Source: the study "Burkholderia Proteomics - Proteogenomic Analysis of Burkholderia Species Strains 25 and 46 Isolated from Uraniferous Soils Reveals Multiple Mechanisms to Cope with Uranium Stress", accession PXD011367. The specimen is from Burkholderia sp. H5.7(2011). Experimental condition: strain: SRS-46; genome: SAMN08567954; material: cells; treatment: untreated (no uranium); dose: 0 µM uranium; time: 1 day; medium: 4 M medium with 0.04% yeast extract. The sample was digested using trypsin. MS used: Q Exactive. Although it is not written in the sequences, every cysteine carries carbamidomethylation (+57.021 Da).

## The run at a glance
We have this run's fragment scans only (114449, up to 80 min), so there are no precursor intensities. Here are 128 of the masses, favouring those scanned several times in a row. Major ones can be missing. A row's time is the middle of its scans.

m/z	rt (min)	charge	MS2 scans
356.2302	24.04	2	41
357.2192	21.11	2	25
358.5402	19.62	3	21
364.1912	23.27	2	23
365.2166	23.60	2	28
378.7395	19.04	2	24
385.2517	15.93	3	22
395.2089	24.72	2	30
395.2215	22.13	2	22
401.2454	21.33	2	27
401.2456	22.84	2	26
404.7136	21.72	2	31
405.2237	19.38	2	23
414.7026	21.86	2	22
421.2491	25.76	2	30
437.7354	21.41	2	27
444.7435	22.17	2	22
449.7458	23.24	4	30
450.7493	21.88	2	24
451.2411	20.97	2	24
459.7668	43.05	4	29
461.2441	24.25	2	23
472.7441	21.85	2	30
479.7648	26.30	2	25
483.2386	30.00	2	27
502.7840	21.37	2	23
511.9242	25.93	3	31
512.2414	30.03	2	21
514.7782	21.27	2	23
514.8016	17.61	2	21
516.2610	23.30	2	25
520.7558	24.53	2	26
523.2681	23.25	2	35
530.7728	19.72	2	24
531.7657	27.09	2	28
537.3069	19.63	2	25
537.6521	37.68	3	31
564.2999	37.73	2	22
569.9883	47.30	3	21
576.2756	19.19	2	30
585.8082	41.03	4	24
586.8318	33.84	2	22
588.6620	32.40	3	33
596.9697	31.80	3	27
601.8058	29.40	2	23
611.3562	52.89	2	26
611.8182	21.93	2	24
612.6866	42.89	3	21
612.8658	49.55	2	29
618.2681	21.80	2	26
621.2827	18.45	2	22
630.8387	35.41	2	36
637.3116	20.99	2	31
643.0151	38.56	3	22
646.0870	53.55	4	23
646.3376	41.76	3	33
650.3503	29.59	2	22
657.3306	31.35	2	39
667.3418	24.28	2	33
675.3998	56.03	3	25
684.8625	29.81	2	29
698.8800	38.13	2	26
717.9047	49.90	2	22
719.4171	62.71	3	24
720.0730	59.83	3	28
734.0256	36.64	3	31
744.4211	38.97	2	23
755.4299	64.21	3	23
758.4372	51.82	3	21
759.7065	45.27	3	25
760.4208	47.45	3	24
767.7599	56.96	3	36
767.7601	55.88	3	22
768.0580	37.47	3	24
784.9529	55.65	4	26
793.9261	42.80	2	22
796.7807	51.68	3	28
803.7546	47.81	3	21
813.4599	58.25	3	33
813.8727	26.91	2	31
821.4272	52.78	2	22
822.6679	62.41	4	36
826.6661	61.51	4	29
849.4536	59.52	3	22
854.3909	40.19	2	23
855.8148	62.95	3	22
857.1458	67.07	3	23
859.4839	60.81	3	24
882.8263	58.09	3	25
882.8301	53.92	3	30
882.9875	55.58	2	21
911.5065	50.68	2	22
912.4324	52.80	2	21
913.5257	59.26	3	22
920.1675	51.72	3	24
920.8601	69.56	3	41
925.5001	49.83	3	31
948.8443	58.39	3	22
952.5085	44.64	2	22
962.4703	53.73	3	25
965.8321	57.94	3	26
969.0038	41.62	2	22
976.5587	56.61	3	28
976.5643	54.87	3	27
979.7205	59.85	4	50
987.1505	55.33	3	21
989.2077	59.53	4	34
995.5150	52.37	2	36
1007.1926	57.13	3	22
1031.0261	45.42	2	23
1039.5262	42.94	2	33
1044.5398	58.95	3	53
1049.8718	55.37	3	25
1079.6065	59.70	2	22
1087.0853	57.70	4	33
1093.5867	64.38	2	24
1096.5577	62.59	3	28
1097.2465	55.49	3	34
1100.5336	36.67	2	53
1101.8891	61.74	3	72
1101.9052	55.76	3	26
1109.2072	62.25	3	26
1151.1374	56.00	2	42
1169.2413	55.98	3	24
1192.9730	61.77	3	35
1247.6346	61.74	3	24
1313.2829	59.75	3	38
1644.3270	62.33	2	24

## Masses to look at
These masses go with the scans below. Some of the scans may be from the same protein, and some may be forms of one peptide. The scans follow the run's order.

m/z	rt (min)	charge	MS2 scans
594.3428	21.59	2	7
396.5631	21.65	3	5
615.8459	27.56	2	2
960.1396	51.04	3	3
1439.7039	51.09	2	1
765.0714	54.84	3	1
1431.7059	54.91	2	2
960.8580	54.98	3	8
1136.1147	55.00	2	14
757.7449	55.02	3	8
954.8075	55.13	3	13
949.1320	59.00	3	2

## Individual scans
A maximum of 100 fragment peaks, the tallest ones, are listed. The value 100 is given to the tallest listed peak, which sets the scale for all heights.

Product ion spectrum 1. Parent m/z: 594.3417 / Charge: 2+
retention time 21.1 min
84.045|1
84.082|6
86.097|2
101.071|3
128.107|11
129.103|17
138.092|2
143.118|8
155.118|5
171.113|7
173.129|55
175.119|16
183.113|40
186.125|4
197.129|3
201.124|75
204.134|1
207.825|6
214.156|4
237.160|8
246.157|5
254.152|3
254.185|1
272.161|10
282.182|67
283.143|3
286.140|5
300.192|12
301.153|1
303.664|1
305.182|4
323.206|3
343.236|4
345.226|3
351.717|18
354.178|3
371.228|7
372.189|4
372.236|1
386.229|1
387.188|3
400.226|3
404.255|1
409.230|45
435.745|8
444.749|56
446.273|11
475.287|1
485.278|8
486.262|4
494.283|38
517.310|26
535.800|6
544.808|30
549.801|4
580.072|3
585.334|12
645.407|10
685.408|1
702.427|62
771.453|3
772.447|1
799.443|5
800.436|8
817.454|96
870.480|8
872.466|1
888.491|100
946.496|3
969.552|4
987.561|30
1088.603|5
ID: VTVADGKATVAR - almost certain, 99%
Fragment assignments: 175.119 [y1], 246.157 [y2], 345.226 [y3], 446.273 [y4], 517.310 [y5], 645.407 [y6], 323.206 [y6²⁺], 702.427 [y7], 351.717 [y7²⁺], 817.454 [y8], 409.230 [y8²⁺], 888.491 [y9], 444.749 [y9²⁺], 987.561 [y10], 494.283 [y10²⁺], 1088.603 [y11], 544.808 [y11²⁺], 201.124 [b2], 300.192 [b3], 371.228 [b4], 486.262 [b5], 799.443 [y8-H2O], 800.436 [y8-NH3], 400.226 [y8-H2O²⁺], 870.480 [y9-H2O], 435.745 [y9-H2O²⁺], 969.552 [y10-H2O], 485.278 [y10-H2O²⁺], 535.800 [y11-H2O²⁺], 183.113 [b2-H2O], 282.182 [b3-H2O], 173.129 [a2], 343.236 [a4], 585.334 [precursor-H2O²⁺], 143.118 [int VA-CO], 171.113 [int VA], 186.125 [int GK], 254.152 [int TVA-H2O], 272.161 [int TVA], 286.140 [int VAD], 301.153 [int DGK], 372.189 [int ADGK], 387.188 [int TVAD], 84.082 [immonium K-NH3]

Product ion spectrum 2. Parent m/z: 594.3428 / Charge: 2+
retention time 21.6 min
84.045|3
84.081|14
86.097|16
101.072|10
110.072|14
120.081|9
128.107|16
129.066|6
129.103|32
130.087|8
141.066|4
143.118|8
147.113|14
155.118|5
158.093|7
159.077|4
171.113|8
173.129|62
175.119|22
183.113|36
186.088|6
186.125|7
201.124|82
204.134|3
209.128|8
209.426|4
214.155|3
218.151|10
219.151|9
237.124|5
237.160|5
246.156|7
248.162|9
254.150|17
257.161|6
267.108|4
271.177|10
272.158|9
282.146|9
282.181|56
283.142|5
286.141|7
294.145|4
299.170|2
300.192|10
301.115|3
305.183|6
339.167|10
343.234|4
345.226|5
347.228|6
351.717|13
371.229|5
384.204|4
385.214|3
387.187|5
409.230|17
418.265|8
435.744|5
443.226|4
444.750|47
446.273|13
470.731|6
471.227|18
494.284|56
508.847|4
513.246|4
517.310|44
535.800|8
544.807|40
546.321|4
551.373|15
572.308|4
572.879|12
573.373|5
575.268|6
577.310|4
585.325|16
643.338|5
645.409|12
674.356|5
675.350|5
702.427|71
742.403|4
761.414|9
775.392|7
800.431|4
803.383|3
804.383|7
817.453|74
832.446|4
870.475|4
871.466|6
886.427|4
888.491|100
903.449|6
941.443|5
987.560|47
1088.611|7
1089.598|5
The same precursor as scan 1 and at about the same time. Recurring here: scan 1's y8, y8²⁺, y9, y9²⁺, y10, y10²⁺, y11 and y11²⁺.
ID: VTVADGKATVAR - almost certain, 99%
Fragment assignments: 175.119 [y1], 246.156 [y2], 345.226 [y3], 446.273 [y4], 517.310 [y5], 645.409 [y6], 702.427 [y7], 351.717 [y7²⁺], 817.453 [y8], 409.230 [y8²⁺], 888.491 [y9], 444.750 [y9²⁺], 987.560 [y10], 494.284 [y10²⁺], 1088.611 [y11], 544.807 [y11²⁺], 201.124 [b2], 300.192 [b3], 371.229 [b4], 158.093 [y1-NH3], 800.431 [y8-NH3], 870.475 [y9-H2O], 871.466 [y9-NH3], 435.744 [y9-H2O²⁺], 535.800 [y11-H2O²⁺], 183.113 [b2-H2O], 282.181 [b3-H2O], 173.129 [a2], 343.234 [a4], 143.118 [int VA-CO], 171.113 [int VA], 186.125 [int GK], 254.150 [int TVA-H2O], 257.161 [int GKA], 272.158 [int TVA], 286.141 [int VAD], 387.187 [int TVAD], 84.081 [immonium K-NH3]

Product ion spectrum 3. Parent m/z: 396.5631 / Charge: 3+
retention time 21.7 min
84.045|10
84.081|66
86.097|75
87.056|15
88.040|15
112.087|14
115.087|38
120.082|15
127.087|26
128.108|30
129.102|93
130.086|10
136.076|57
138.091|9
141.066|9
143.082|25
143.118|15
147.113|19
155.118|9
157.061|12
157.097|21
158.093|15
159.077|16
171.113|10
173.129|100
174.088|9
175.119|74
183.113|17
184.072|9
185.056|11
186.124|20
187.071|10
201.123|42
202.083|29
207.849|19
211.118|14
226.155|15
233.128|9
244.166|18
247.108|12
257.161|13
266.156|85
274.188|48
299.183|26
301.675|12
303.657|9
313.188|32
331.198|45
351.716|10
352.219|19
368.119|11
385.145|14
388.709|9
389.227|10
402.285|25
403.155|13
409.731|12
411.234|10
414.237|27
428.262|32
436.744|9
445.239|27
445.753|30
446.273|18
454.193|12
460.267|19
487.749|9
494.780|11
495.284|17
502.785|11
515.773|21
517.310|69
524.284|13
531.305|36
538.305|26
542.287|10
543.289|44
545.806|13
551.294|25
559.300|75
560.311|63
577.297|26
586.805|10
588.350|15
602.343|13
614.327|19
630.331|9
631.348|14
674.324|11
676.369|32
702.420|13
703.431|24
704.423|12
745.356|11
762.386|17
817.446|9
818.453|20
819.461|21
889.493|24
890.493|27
The same neutral mass as scan 1, in a different charge state. Recurring here: scan 1's b2, y1, y4, y5, y7, y7²⁺ and y8.
ID: VTVADGKATVAR - almost certain, 98%
Fragment assignments: 175.119 [y1], 446.273 [y4], 517.310 [y5], 702.420 [y7], 351.716 [y7²⁺], 817.446 [y8], 201.123 [b2], 158.093 [y1-NH3], 428.262 [y4-H2O], 183.113 [b2-H2O], 173.129 [a2], 84.081 [immonium K-NH3], 88.040 [immonium D], 112.087 [immonium R-NH3]

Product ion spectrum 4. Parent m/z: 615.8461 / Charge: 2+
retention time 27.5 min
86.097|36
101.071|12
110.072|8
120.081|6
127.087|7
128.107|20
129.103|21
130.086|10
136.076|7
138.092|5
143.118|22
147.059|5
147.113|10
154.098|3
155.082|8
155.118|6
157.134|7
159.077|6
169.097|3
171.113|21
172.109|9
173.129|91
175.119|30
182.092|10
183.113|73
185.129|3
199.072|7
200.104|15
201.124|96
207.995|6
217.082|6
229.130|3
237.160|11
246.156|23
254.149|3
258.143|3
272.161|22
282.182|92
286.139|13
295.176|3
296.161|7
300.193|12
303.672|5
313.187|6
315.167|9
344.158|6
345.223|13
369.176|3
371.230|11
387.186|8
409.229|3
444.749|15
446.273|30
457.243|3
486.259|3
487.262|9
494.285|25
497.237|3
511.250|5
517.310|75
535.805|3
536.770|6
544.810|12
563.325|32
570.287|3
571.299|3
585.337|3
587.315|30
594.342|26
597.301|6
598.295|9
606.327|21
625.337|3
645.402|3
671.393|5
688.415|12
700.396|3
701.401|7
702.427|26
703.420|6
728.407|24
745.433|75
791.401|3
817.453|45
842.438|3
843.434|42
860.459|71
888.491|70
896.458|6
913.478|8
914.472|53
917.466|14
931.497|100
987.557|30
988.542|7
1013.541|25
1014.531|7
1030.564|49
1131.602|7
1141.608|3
Against scan 2, this peptide measures about 43.01 Da heavier. Shared peaks include scan 2's b2, b3, b4, y1, y2, y3, y4 and y5. Shifted by that mass: that scan's y6 to 688.415, y7 to 745.433, y8 to 860.459, y9 to 931.497, y10 to 1030.564.
ID: VTVADGK[Carbamyl]ATVAR - highly likely, 90%
Fragment assignments: 175.119 [y1], 246.156 [y2], 345.223 [y3], 446.273 [y4], 517.310 [y5], 688.415 [y6], 745.433 [y7], 860.459 [y8], 931.497 [y9], 1030.564 [y10], 201.124 [b2], 300.193 [b3], 371.230 [b4], 486.259 [b5], 229.130 [y2-NH3], 728.407 [y7-NH3], 843.434 [y8-NH3], 913.478 [y9-H2O], 914.472 [y9-NH3], 457.243 [y9-H2O²⁺], 1013.541 [y10-NH3], 183.113 [b2-H2O], 282.182 [b3-H2O], 173.129 [a2], 143.118 [int VA-CO], 171.113 [int VA], 254.149 [int TVA-H2O], 272.161 [int TVA], 286.139 [int VAD], 344.158 [int DGK[Carbamyl]], 387.186 [int TVAD]

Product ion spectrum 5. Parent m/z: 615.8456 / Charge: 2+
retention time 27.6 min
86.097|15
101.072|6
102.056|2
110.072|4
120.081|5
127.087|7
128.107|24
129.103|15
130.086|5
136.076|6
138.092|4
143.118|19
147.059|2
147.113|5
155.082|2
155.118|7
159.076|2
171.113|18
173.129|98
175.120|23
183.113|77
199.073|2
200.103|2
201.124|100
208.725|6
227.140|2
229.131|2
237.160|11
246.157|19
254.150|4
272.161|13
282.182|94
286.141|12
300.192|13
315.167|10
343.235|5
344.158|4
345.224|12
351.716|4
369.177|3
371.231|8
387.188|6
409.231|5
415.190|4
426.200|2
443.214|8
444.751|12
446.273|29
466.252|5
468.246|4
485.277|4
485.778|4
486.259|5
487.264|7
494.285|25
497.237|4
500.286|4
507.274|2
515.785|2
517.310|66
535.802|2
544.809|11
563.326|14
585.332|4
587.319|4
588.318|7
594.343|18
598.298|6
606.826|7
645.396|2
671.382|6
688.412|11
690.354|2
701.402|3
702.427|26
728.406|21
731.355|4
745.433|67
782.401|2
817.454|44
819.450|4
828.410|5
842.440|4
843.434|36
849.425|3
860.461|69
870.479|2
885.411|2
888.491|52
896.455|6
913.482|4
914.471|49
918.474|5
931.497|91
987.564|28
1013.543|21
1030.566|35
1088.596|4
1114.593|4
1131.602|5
The same precursor as scan 4 and at about the same time. The peaks in common include scan 4's y3, y4, y5, y6, y7, y8, y9 and y10.
ID: VTVADGK[Carbamyl]ATVAR - highly likely, 90%
Fragment assignments: 175.120 [y1], 246.157 [y2], 345.224 [y3], 446.273 [y4], 517.310 [y5], 688.412 [y6], 745.433 [y7], 860.461 [y8], 931.497 [y9], 466.252 [y9²⁺], 1030.566 [y10], 515.785 [y10²⁺], 201.124 [b2], 300.192 [b3], 371.231 [b4], 486.259 [b5], 229.131 [y2-NH3], 500.286 [y5-NH3], 671.382 [y6-NH3], 728.406 [y7-NH3], 843.434 [y8-NH3], 913.482 [y9-H2O], 914.471 [y9-NH3], 1013.543 [y10-NH3], 507.274 [y10-NH3²⁺], 1114.593 [y11-NH3], 183.113 [b2-H2O], 282.182 [b3-H2O], 468.246 [b5-H2O], 173.129 [a2], 343.235 [a4], 143.118 [int VA-CO], 171.113 [int VA], 254.150 [int TVA-H2O], 272.161 [int TVA], 286.141 [int VAD], 344.158 [int DGK[Carbamyl]], 387.188 [int TVAD]

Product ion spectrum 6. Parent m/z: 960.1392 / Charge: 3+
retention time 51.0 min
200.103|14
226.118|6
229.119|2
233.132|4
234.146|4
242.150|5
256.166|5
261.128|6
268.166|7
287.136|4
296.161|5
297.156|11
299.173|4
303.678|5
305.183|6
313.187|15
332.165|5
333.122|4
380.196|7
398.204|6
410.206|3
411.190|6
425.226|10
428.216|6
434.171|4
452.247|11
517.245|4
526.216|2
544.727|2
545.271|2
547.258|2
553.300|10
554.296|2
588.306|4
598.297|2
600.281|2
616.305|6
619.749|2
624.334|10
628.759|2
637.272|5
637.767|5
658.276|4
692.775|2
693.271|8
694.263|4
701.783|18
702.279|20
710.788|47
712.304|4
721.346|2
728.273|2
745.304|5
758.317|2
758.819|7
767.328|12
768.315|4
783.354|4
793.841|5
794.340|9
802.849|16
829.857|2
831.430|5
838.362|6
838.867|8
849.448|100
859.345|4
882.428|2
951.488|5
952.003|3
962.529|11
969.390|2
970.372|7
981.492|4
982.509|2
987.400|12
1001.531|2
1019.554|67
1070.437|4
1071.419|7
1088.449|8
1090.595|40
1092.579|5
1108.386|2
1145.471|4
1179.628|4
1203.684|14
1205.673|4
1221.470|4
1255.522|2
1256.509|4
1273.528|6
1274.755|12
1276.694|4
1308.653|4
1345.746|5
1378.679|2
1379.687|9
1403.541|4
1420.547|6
ID: QAIDDDSNQTGQM[Oxidation]LAALAGLPQATFASK - almost certain, 99%
Fragment assignments: 234.146 [y2], 305.183 [y3], 452.247 [y4], 553.300 [y5], 624.334 [y6], 849.448 [y8], 425.226 [y8²⁺], 962.529 [y9], 1019.554 [y10], 1090.595 [y11], 1203.684 [y12], 1345.746 [y14], 200.103 [b2], 313.187 [b3], 428.216 [b4], 658.276 [b6], 745.304 [b7], 859.345 [b8], 987.400 [b9], 1088.449 [b10], 1145.471 [b11], 1273.528 [b12], 1420.547 [b13], 831.430 [y8-H2O], 1001.531 [y10-H2O], 296.161 [b3-NH3], 410.206 [b4-H2O], 411.190 [b4-NH3], 526.216 [b5-NH3], 728.273 [b7-NH3], 969.390 [b9-H2O], 970.372 [b9-NH3], 1070.437 [b10-H2O], 1071.419 [b10-NH3], 1255.522 [b12-H2O], 1256.509 [b12-NH3], 1403.541 [b13-NH3], 226.118 [int PQ], 229.119 [int ID], 233.132 [int M[Oxidation]L-CO], 242.150 [int LAG], 256.166 [int LAA], 261.128 [int M[Oxidation]L], 268.166 [int GLP], 287.136 [int QTG], 297.156 [int PQA], 332.165 [int M[Oxidation]LA], 333.122 [int GQM[Oxidation]], 398.204 [int PQAT], 434.171 [int TGQM[Oxidation]], 545.271 [int PQATF]

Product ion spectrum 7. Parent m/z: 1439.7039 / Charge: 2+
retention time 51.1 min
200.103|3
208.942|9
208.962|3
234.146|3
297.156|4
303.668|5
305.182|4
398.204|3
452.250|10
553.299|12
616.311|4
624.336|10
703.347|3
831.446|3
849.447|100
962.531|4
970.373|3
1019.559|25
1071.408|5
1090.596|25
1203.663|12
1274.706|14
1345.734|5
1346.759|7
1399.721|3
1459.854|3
Same neutral mass as scan 6, in a different charge state and at about the same time. Shared peaks include scan 6's y5, y6, y8, y9, y10, y11, y12 and y14.
ID: QAIDDDSNQTGQM[Oxidation]LAALAGLPQATFASK - highly likely, 90%
Fragment assignments: 234.146 [y2], 305.182 [y3], 452.250 [y4], 553.299 [y5], 624.336 [y6], 849.447 [y8], 962.531 [y9], 1019.559 [y10], 1090.596 [y11], 1203.663 [y12], 1274.706 [y13], 1345.734 [y14], 200.103 [b2], 831.446 [y8-H2O], 970.373 [b9-NH3], 297.156 [int PQA], 398.204 [int PQAT], 616.311 [int PQATFA]

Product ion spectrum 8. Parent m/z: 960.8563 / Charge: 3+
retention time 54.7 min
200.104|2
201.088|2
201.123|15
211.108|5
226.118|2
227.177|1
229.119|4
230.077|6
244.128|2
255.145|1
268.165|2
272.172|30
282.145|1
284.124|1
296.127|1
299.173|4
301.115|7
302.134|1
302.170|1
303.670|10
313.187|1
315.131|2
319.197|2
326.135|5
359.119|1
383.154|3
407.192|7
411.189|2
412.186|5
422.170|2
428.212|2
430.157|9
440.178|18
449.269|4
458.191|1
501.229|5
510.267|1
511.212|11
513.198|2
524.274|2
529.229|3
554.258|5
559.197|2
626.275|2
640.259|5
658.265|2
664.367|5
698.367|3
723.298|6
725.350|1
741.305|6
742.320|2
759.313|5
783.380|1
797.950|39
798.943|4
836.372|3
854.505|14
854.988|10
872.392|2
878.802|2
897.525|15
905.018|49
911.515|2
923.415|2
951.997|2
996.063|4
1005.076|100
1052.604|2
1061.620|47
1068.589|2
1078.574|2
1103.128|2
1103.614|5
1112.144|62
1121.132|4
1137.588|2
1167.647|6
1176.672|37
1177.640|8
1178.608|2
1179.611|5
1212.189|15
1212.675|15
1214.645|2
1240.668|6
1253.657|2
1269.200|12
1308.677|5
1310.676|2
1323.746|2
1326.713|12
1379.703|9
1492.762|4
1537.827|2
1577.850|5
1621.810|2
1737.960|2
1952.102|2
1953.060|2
ID: EVDGGAETLSLTLPAVITTDLRLNEPR - almost certain, 99%
Fragment assignments: 272.172 [y2], 897.525 [y7], 449.269 [y7²⁺], 1214.645 [y10], 664.367 [y11²⁺], 797.950 [y14²⁺], 854.505 [y15²⁺], 905.018 [y16²⁺], 1005.076 [y18²⁺], 1061.620 [y19²⁺], 1112.144 [y20²⁺], 1176.672 [y21²⁺], 1212.189 [y22²⁺], 1269.200 [y24²⁺], 1326.713 [y25²⁺], 229.119 [b2], 458.191 [b5], 529.229 [b6], 658.265 [b7], 759.313 [b8], 872.392 [b9], 1240.668 [b24²⁺], 255.145 [y2-NH3], 1577.850 [y14-NH3], 996.063 [y18-H2O²⁺], 1052.604 [y19-H2O²⁺], 1103.128 [y20-H2O²⁺], 1103.614 [y20-NH3²⁺], 1167.647 [y21-H2O²⁺], 211.108 [b2-H2O], 326.135 [b3-H2O], 383.154 [b4-H2O], 440.178 [b5-H2O], 511.212 [b6-H2O], 640.259 [b7-H2O], 741.305 [b8-H2O], 201.123 [a2], 501.229 [a6], 201.088 [int AE], 230.077 [int DGG], 268.165 [int PAV], 284.124 [int AET-H2O], 301.115 [int DGGA], 302.134 [int AET], 302.170 [int TLS], 315.131 [int GGAE]

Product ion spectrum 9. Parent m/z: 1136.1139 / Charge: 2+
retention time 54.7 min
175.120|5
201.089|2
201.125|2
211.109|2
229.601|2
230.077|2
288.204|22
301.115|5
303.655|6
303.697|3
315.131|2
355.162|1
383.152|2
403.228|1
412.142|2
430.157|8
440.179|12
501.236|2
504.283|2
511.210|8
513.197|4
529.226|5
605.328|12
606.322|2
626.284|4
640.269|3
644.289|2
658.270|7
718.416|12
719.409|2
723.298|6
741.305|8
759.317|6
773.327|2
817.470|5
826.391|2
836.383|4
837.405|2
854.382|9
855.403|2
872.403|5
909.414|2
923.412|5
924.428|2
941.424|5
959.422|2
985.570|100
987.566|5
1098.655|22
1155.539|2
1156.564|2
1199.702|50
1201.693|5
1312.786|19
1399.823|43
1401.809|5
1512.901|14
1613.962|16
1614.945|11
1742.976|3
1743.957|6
Compared with scan 8, the neutral mass is about 609.33 Da lighter. The peaks in common include scan 8's b6, b7, b8 and b9.
ID: EVDGGAETLSLTLPAVITTDLR - almost certain, 99%
Fragment assignments: 175.120 [y1], 288.204 [y2], 403.228 [y3], 504.283 [y4], 605.328 [y5], 718.416 [y6], 985.570 [y9], 1098.655 [y10], 1199.702 [y11], 1312.786 [y12], 1399.823 [y13], 1512.901 [y14], 1613.962 [y15], 1742.976 [y16], 529.226 [b6], 658.270 [b7], 759.317 [b8], 872.403 [b9], 211.109 [b2-H2O], 440.179 [b5-H2O], 511.210 [b6-H2O], 741.305 [b8-H2O], 854.382 [b9-H2O], 941.424 [b10-H2O], 201.125 [a2], 201.089 [int AE], 230.077 [int DGG], 301.115 [int DGGA], 315.131 [int GGAE]

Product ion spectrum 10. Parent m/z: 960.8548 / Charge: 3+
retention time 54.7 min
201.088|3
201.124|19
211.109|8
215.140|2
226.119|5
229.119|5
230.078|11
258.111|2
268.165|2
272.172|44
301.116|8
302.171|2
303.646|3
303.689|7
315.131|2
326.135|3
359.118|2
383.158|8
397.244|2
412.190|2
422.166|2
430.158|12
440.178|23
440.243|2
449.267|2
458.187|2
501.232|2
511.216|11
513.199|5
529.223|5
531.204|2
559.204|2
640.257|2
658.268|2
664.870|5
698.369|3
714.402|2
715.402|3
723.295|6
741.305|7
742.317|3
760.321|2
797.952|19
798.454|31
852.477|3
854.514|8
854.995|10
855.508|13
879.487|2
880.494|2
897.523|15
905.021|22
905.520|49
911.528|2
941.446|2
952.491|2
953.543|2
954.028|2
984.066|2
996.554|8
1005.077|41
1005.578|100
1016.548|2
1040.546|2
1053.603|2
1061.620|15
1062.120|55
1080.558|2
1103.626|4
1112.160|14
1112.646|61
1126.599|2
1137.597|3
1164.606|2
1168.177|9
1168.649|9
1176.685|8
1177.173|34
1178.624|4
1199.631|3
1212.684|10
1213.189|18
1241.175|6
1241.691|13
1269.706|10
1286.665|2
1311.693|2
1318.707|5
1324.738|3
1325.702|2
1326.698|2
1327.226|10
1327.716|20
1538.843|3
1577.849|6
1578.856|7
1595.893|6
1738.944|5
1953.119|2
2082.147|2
The same precursor as scan 8 and at about the same time. The peaks in common include scan 8's y7, y7²⁺, y14²⁺, y16²⁺, y18²⁺, y19²⁺, y20²⁺ and y25²⁺.
ID: EVDGGAETLSLTLPAVITTDLRLNEPR - highly likely, 90%
Fragment assignments: 272.172 [y2], 897.523 [y7], 449.267 [y7²⁺], 1327.716 [y11], 797.952 [y14²⁺], 905.021 [y16²⁺], 1005.077 [y18²⁺], 1061.620 [y19²⁺], 1112.160 [y20²⁺], 1326.698 [y25²⁺], 229.119 [b2], 458.187 [b5], 529.223 [b6], 658.268 [b7], 1286.665 [b13], 880.494 [y7-NH3], 1577.849 [y14-NH3], 996.554 [y18-NH3²⁺], 1103.626 [y20-NH3²⁺], 211.109 [b2-H2O], 326.135 [b3-H2O], 383.158 [b4-H2O], 440.178 [b5-H2O], 511.216 [b6-H2O], 640.257 [b7-H2O], 741.305 [b8-H2O], 201.124 [a2], 501.232 [a6], 230.078 [int DGG], 258.111 [int GAE], 268.165 [int PAV], 301.116 [int DGGA], 302.171 [int TLS], 315.131 [int GGAE], 798.454 [y14²⁺ 13C], 1578.856 [y14-NH3 13C]

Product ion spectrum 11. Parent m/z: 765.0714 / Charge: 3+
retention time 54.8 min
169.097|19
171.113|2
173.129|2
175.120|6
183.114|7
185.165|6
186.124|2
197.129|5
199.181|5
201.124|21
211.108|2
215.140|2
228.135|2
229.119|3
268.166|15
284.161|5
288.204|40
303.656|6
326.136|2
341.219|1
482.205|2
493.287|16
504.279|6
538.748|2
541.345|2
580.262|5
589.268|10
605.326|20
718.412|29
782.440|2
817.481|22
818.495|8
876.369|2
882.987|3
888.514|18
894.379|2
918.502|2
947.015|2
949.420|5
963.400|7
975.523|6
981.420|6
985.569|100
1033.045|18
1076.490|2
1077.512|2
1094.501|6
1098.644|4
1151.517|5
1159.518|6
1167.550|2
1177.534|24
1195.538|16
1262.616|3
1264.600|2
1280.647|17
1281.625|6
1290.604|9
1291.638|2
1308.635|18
Against scan 9, this peptide measures about 21.98 Da heavier. The peaks in common include that scan's y1, y2, y4, y5, y6, y9 and y10. Shifted by that mass: that scan's b9 to 894.379.
ID: EVDGGAETLSLTLPAVITTDLR with a sodium ion in place of a proton (+21.982 Da); the site is not settled - highly likely, 90%
Fragment assignments: 175.120 [y1], 288.204 [y2], 504.279 [y4], 605.326 [y5], 718.412 [y6], 817.481 [y7], 888.514 [y8], 985.569 [y9], 493.287 [y9²⁺], 1098.644 [y10], 882.987 [y16²⁺], 918.502 [y17²⁺], 947.015 [y18²⁺], 975.523 [y19²⁺], 1033.045 [y20²⁺], 229.119 [b2], 894.379 [b9], 981.420 [b10], 1094.501 [b11], 1195.538 [b12], 1308.635 [b13], 211.108 [b2-H2O], 326.136 [b3-H2O], 876.369 [b9-H2O], 963.400 [b10-H2O], 1076.490 [b11-H2O], 1177.534 [b12-H2O], 1290.604 [b13-H2O], 201.124 [a2], 1167.550 [a12], 169.097 [int PA], 171.113 [int AV], 197.129 [int TL-H2O], 215.140 [int TL], 268.166 [int PAV]

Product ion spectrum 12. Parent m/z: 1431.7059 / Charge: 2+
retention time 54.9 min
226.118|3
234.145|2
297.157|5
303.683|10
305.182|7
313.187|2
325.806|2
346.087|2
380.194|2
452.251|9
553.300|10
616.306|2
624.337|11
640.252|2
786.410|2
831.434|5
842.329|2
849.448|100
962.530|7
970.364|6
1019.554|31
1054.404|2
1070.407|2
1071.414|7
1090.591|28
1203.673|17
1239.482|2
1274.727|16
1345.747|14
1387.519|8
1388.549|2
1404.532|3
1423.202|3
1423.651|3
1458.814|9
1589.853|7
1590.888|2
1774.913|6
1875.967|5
Compared with scan 7, the neutral mass is about 16.00 Da lighter. The peaks in common include that scan's y5, y6, y8, y9, y10, y11, y12 and y14.
ID: QAIDDDSNQTGQMLAALAGLPQATFASK - almost certain, 99%
Fragment assignments: 234.145 [y2], 305.182 [y3], 452.251 [y4], 553.300 [y5], 624.337 [y6], 849.448 [y8], 962.530 [y9], 1019.554 [y10], 1090.591 [y11], 1203.673 [y12], 1345.747 [y14], 313.187 [b3], 831.434 [y8-H2O], 640.252 [b6-H2O], 1071.414 [b10-NH3], 1423.202 [precursor-NH3²⁺], 226.118 [int PQ], 297.157 [int PQA], 346.087 [int DDD], 616.306 [int PQATFA]

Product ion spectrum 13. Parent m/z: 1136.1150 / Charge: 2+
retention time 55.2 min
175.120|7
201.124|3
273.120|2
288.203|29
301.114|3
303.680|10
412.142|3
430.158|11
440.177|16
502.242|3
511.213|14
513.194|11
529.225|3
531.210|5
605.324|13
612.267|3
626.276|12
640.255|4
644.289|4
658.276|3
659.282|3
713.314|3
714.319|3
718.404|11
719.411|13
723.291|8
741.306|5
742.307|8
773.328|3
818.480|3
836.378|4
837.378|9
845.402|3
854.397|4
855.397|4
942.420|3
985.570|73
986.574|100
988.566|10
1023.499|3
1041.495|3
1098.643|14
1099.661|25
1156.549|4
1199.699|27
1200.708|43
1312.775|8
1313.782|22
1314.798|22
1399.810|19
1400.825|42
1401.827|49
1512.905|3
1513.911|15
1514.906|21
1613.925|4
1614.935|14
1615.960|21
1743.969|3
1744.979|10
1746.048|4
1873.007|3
The same precursor as scan 9 and at about the same time. The peaks in common include scan 9's y5, y6, y9, y10, y11, y12, y13 and y14.
ID: EVDGGAETLSLTLPAVITTDLR - almost certain, 99%
Fragment assignments: 175.120 [y1], 288.203 [y2], 605.324 [y5], 718.404 [y6], 985.570 [y9], 1098.643 [y10], 1199.699 [y11], 1312.775 [y12], 1399.810 [y13], 1512.905 [y14], 1613.925 [y15], 529.225 [b6], 658.276 [b7], 440.177 [b5-H2O], 511.213 [b6-H2O], 640.255 [b7-H2O], 741.306 [b8-H2O], 854.397 [b9-H2O], 201.124 [a2], 301.114 [int DGGA], 855.397 [b9-H2O 13C]

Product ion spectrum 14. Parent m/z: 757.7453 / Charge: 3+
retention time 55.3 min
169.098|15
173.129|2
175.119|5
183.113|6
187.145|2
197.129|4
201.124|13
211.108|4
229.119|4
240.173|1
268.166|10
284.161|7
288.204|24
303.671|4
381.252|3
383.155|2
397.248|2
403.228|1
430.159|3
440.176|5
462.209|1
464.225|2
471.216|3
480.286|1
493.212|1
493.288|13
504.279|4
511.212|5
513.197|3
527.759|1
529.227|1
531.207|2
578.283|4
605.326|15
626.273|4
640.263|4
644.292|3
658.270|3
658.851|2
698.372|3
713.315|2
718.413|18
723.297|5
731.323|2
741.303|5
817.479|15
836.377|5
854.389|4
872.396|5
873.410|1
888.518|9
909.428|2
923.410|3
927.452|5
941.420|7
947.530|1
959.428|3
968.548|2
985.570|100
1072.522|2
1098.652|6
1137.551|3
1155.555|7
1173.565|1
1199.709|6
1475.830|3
The same neutral mass as scan 9, at another charge. Recurring here: that scan's y2, y3, y4, y5, y6, y9, y10 and y11.
ID: EVDGGAETLSLTLPAVITTDLR - almost certain, 99%
Fragment assignments: 175.119 [y1], 288.204 [y2], 403.228 [y3], 504.279 [y4], 605.326 [y5], 718.413 [y6], 817.479 [y7], 888.518 [y8], 985.570 [y9], 493.288 [y9²⁺], 1098.652 [y10], 1199.709 [y11], 229.119 [b2], 529.227 [b6], 658.270 [b7], 872.396 [b9], 959.428 [b10], 1072.522 [b11], 1173.565 [b12], 968.548 [y9-NH3], 211.108 [b2-H2O], 383.155 [b4-H2O], 440.176 [b5-H2O], 511.212 [b6-H2O], 640.263 [b7-H2O], 741.303 [b8-H2O], 854.389 [b9-H2O], 941.420 [b10-H2O], 1155.555 [b12-H2O], 201.124 [a2], 169.098 [int PA], 268.166 [int PAV], 381.252 [int LPAV]

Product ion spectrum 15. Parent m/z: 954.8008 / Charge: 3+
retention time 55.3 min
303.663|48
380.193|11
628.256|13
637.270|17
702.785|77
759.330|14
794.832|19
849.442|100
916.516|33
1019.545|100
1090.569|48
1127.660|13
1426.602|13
Same neutral mass as scan 12, at another charge and at about the same time. The peaks in common include scan 12's y8, y10 and y11.
ID: QAIDDDSNQTGQMLAALAGLPQATFASK - about even, 60%
Fragment assignments: 849.442 [y8], 1019.545 [y10], 1090.569 [y11], 303.663 [y6-H2O²⁺]

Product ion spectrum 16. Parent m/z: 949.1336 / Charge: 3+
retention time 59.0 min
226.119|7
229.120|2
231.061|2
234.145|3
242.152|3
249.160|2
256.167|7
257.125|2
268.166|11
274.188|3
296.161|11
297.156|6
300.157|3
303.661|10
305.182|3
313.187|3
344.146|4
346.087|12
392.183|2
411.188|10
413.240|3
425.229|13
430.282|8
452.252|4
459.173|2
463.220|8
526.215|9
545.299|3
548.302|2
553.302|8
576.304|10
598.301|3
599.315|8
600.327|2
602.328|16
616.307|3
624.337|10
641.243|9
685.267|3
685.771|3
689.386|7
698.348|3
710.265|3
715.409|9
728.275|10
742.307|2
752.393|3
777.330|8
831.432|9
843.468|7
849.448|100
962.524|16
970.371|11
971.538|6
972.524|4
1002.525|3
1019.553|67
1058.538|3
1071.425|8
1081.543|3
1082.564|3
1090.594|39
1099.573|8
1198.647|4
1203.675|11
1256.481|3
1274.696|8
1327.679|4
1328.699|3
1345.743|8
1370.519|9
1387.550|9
Relative to scan 12, this peptide measures about 17.02 Da lighter. Recurring here: scan 12's y5, y6, y8, y9, y10, y11, y12 and y14. Shifted by that mass: that scan's b3 to 296.161.
ID: [Gln->pyro-Glu]-QAIDDDSNQTGQMLAALAGLPQATFASK - almost certain, 99%
Fragment assignments: 234.145 [y2], 305.182 [y3], 452.252 [y4], 553.302 [y5], 624.337 [y6], 752.393 [y7], 849.448 [y8], 425.229 [y8²⁺], 962.524 [y9], 1019.553 [y10], 1090.594 [y11], 1203.675 [y12], 1274.696 [y13], 1345.743 [y14], 1002.525 [y20²⁺], 296.161 [b3], 411.188 [b4], 526.215 [b5], 641.243 [b6], 728.275 [b7], 970.371 [b9], 1071.425 [b10], 1387.550 [b13], 303.661 [y6-H2O²⁺], 831.432 [y8-H2O], 710.265 [b7-H2O], 1370.519 [b13-NH3], 268.166 [a3], 226.119 [int PQ], 229.120 [int ID], 231.061 [int DD], 242.152 [int LAG], 256.167 [int LAA], 297.156 [int PQA], 300.157 [int AID], 313.187 [int ALAG], 344.146 [int IDD], 346.087 [int DDD], 459.173 [int IDDD], 616.307 [int PQATFA]
Probably co-isolated: IYDALILDGSELTLEVQQQLGDGVVR, 3+, precursor 948.84. Ions: 274.188 [y2], 392.183 [b3], 463.220 [b4], 576.304 [b5], 602.328 [y6], 689.386 [b6], 715.409 [y7], 843.468 [y8]

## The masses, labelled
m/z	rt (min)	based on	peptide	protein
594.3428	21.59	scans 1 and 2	VTVADGKATVAR	Electron transfer flavoprotein subunit beta (A0A0J5ZHX1)
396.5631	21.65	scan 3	VTVADGKATVAR	Electron transfer flavoprotein subunit beta (A0A0J5ZHX1)
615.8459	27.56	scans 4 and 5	VTVADGK[Carbamyl]ATVAR	Electron transfer flavoprotein subunit beta (A0A0J5ZHX1)
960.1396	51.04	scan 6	QAIDDDSNQTGQM[Oxidation]LAALAGLPQATFASK	Electron transfer flavoprotein subunit beta (A0A0J5ZHX1)
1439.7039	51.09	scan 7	QAIDDDSNQTGQM[Oxidation]LAALAGLPQATFASK	Electron transfer flavoprotein subunit beta (A0A0J5ZHX1)
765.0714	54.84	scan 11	EVDGGAETLSLTLPAVITTDLR with a sodium ion in place of a proton (+21.982 Da); the site is not settled	Electron transfer flavoprotein subunit beta (A0A0J5ZHX1)
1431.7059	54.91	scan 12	QAIDDDSNQTGQMLAALAGLPQATFASK	Electron transfer flavoprotein subunit beta (A0A0J5ZHX1)
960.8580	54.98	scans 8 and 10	EVDGGAETLSLTLPAVITTDLRLNEPR	Electron transfer flavoprotein subunit beta (A0A0J5ZHX1)
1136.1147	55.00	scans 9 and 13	EVDGGAETLSLTLPAVITTDLR	Electron transfer flavoprotein subunit beta (A0A0J5ZHX1)
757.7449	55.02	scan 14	EVDGGAETLSLTLPAVITTDLR	Electron transfer flavoprotein subunit beta (A0A0J5ZHX1)
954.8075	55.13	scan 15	QAIDDDSNQTGQMLAALAGLPQATFASK (uncertain)	Electron transfer flavoprotein subunit beta (A0A0J5ZHX1), if the peptide is right
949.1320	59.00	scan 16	[Gln->pyro-Glu]-QAIDDDSNQTGQMLAALAGLPQATFASK	Electron transfer flavoprotein subunit beta (A0A0J5ZHX1)

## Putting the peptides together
- Scans 1, 2, 3, 4, 5, 6, 7, 8, 9, 10, 11, 12, 13, 14 and 16: 4 peptides of Electron transfer flavoprotein subunit beta (VL15_26675, A0A0J5ZHX1, Burkholderia cepacia). These scans cover residues 118-184 of its 249 residues. Scan 15 may belong here too.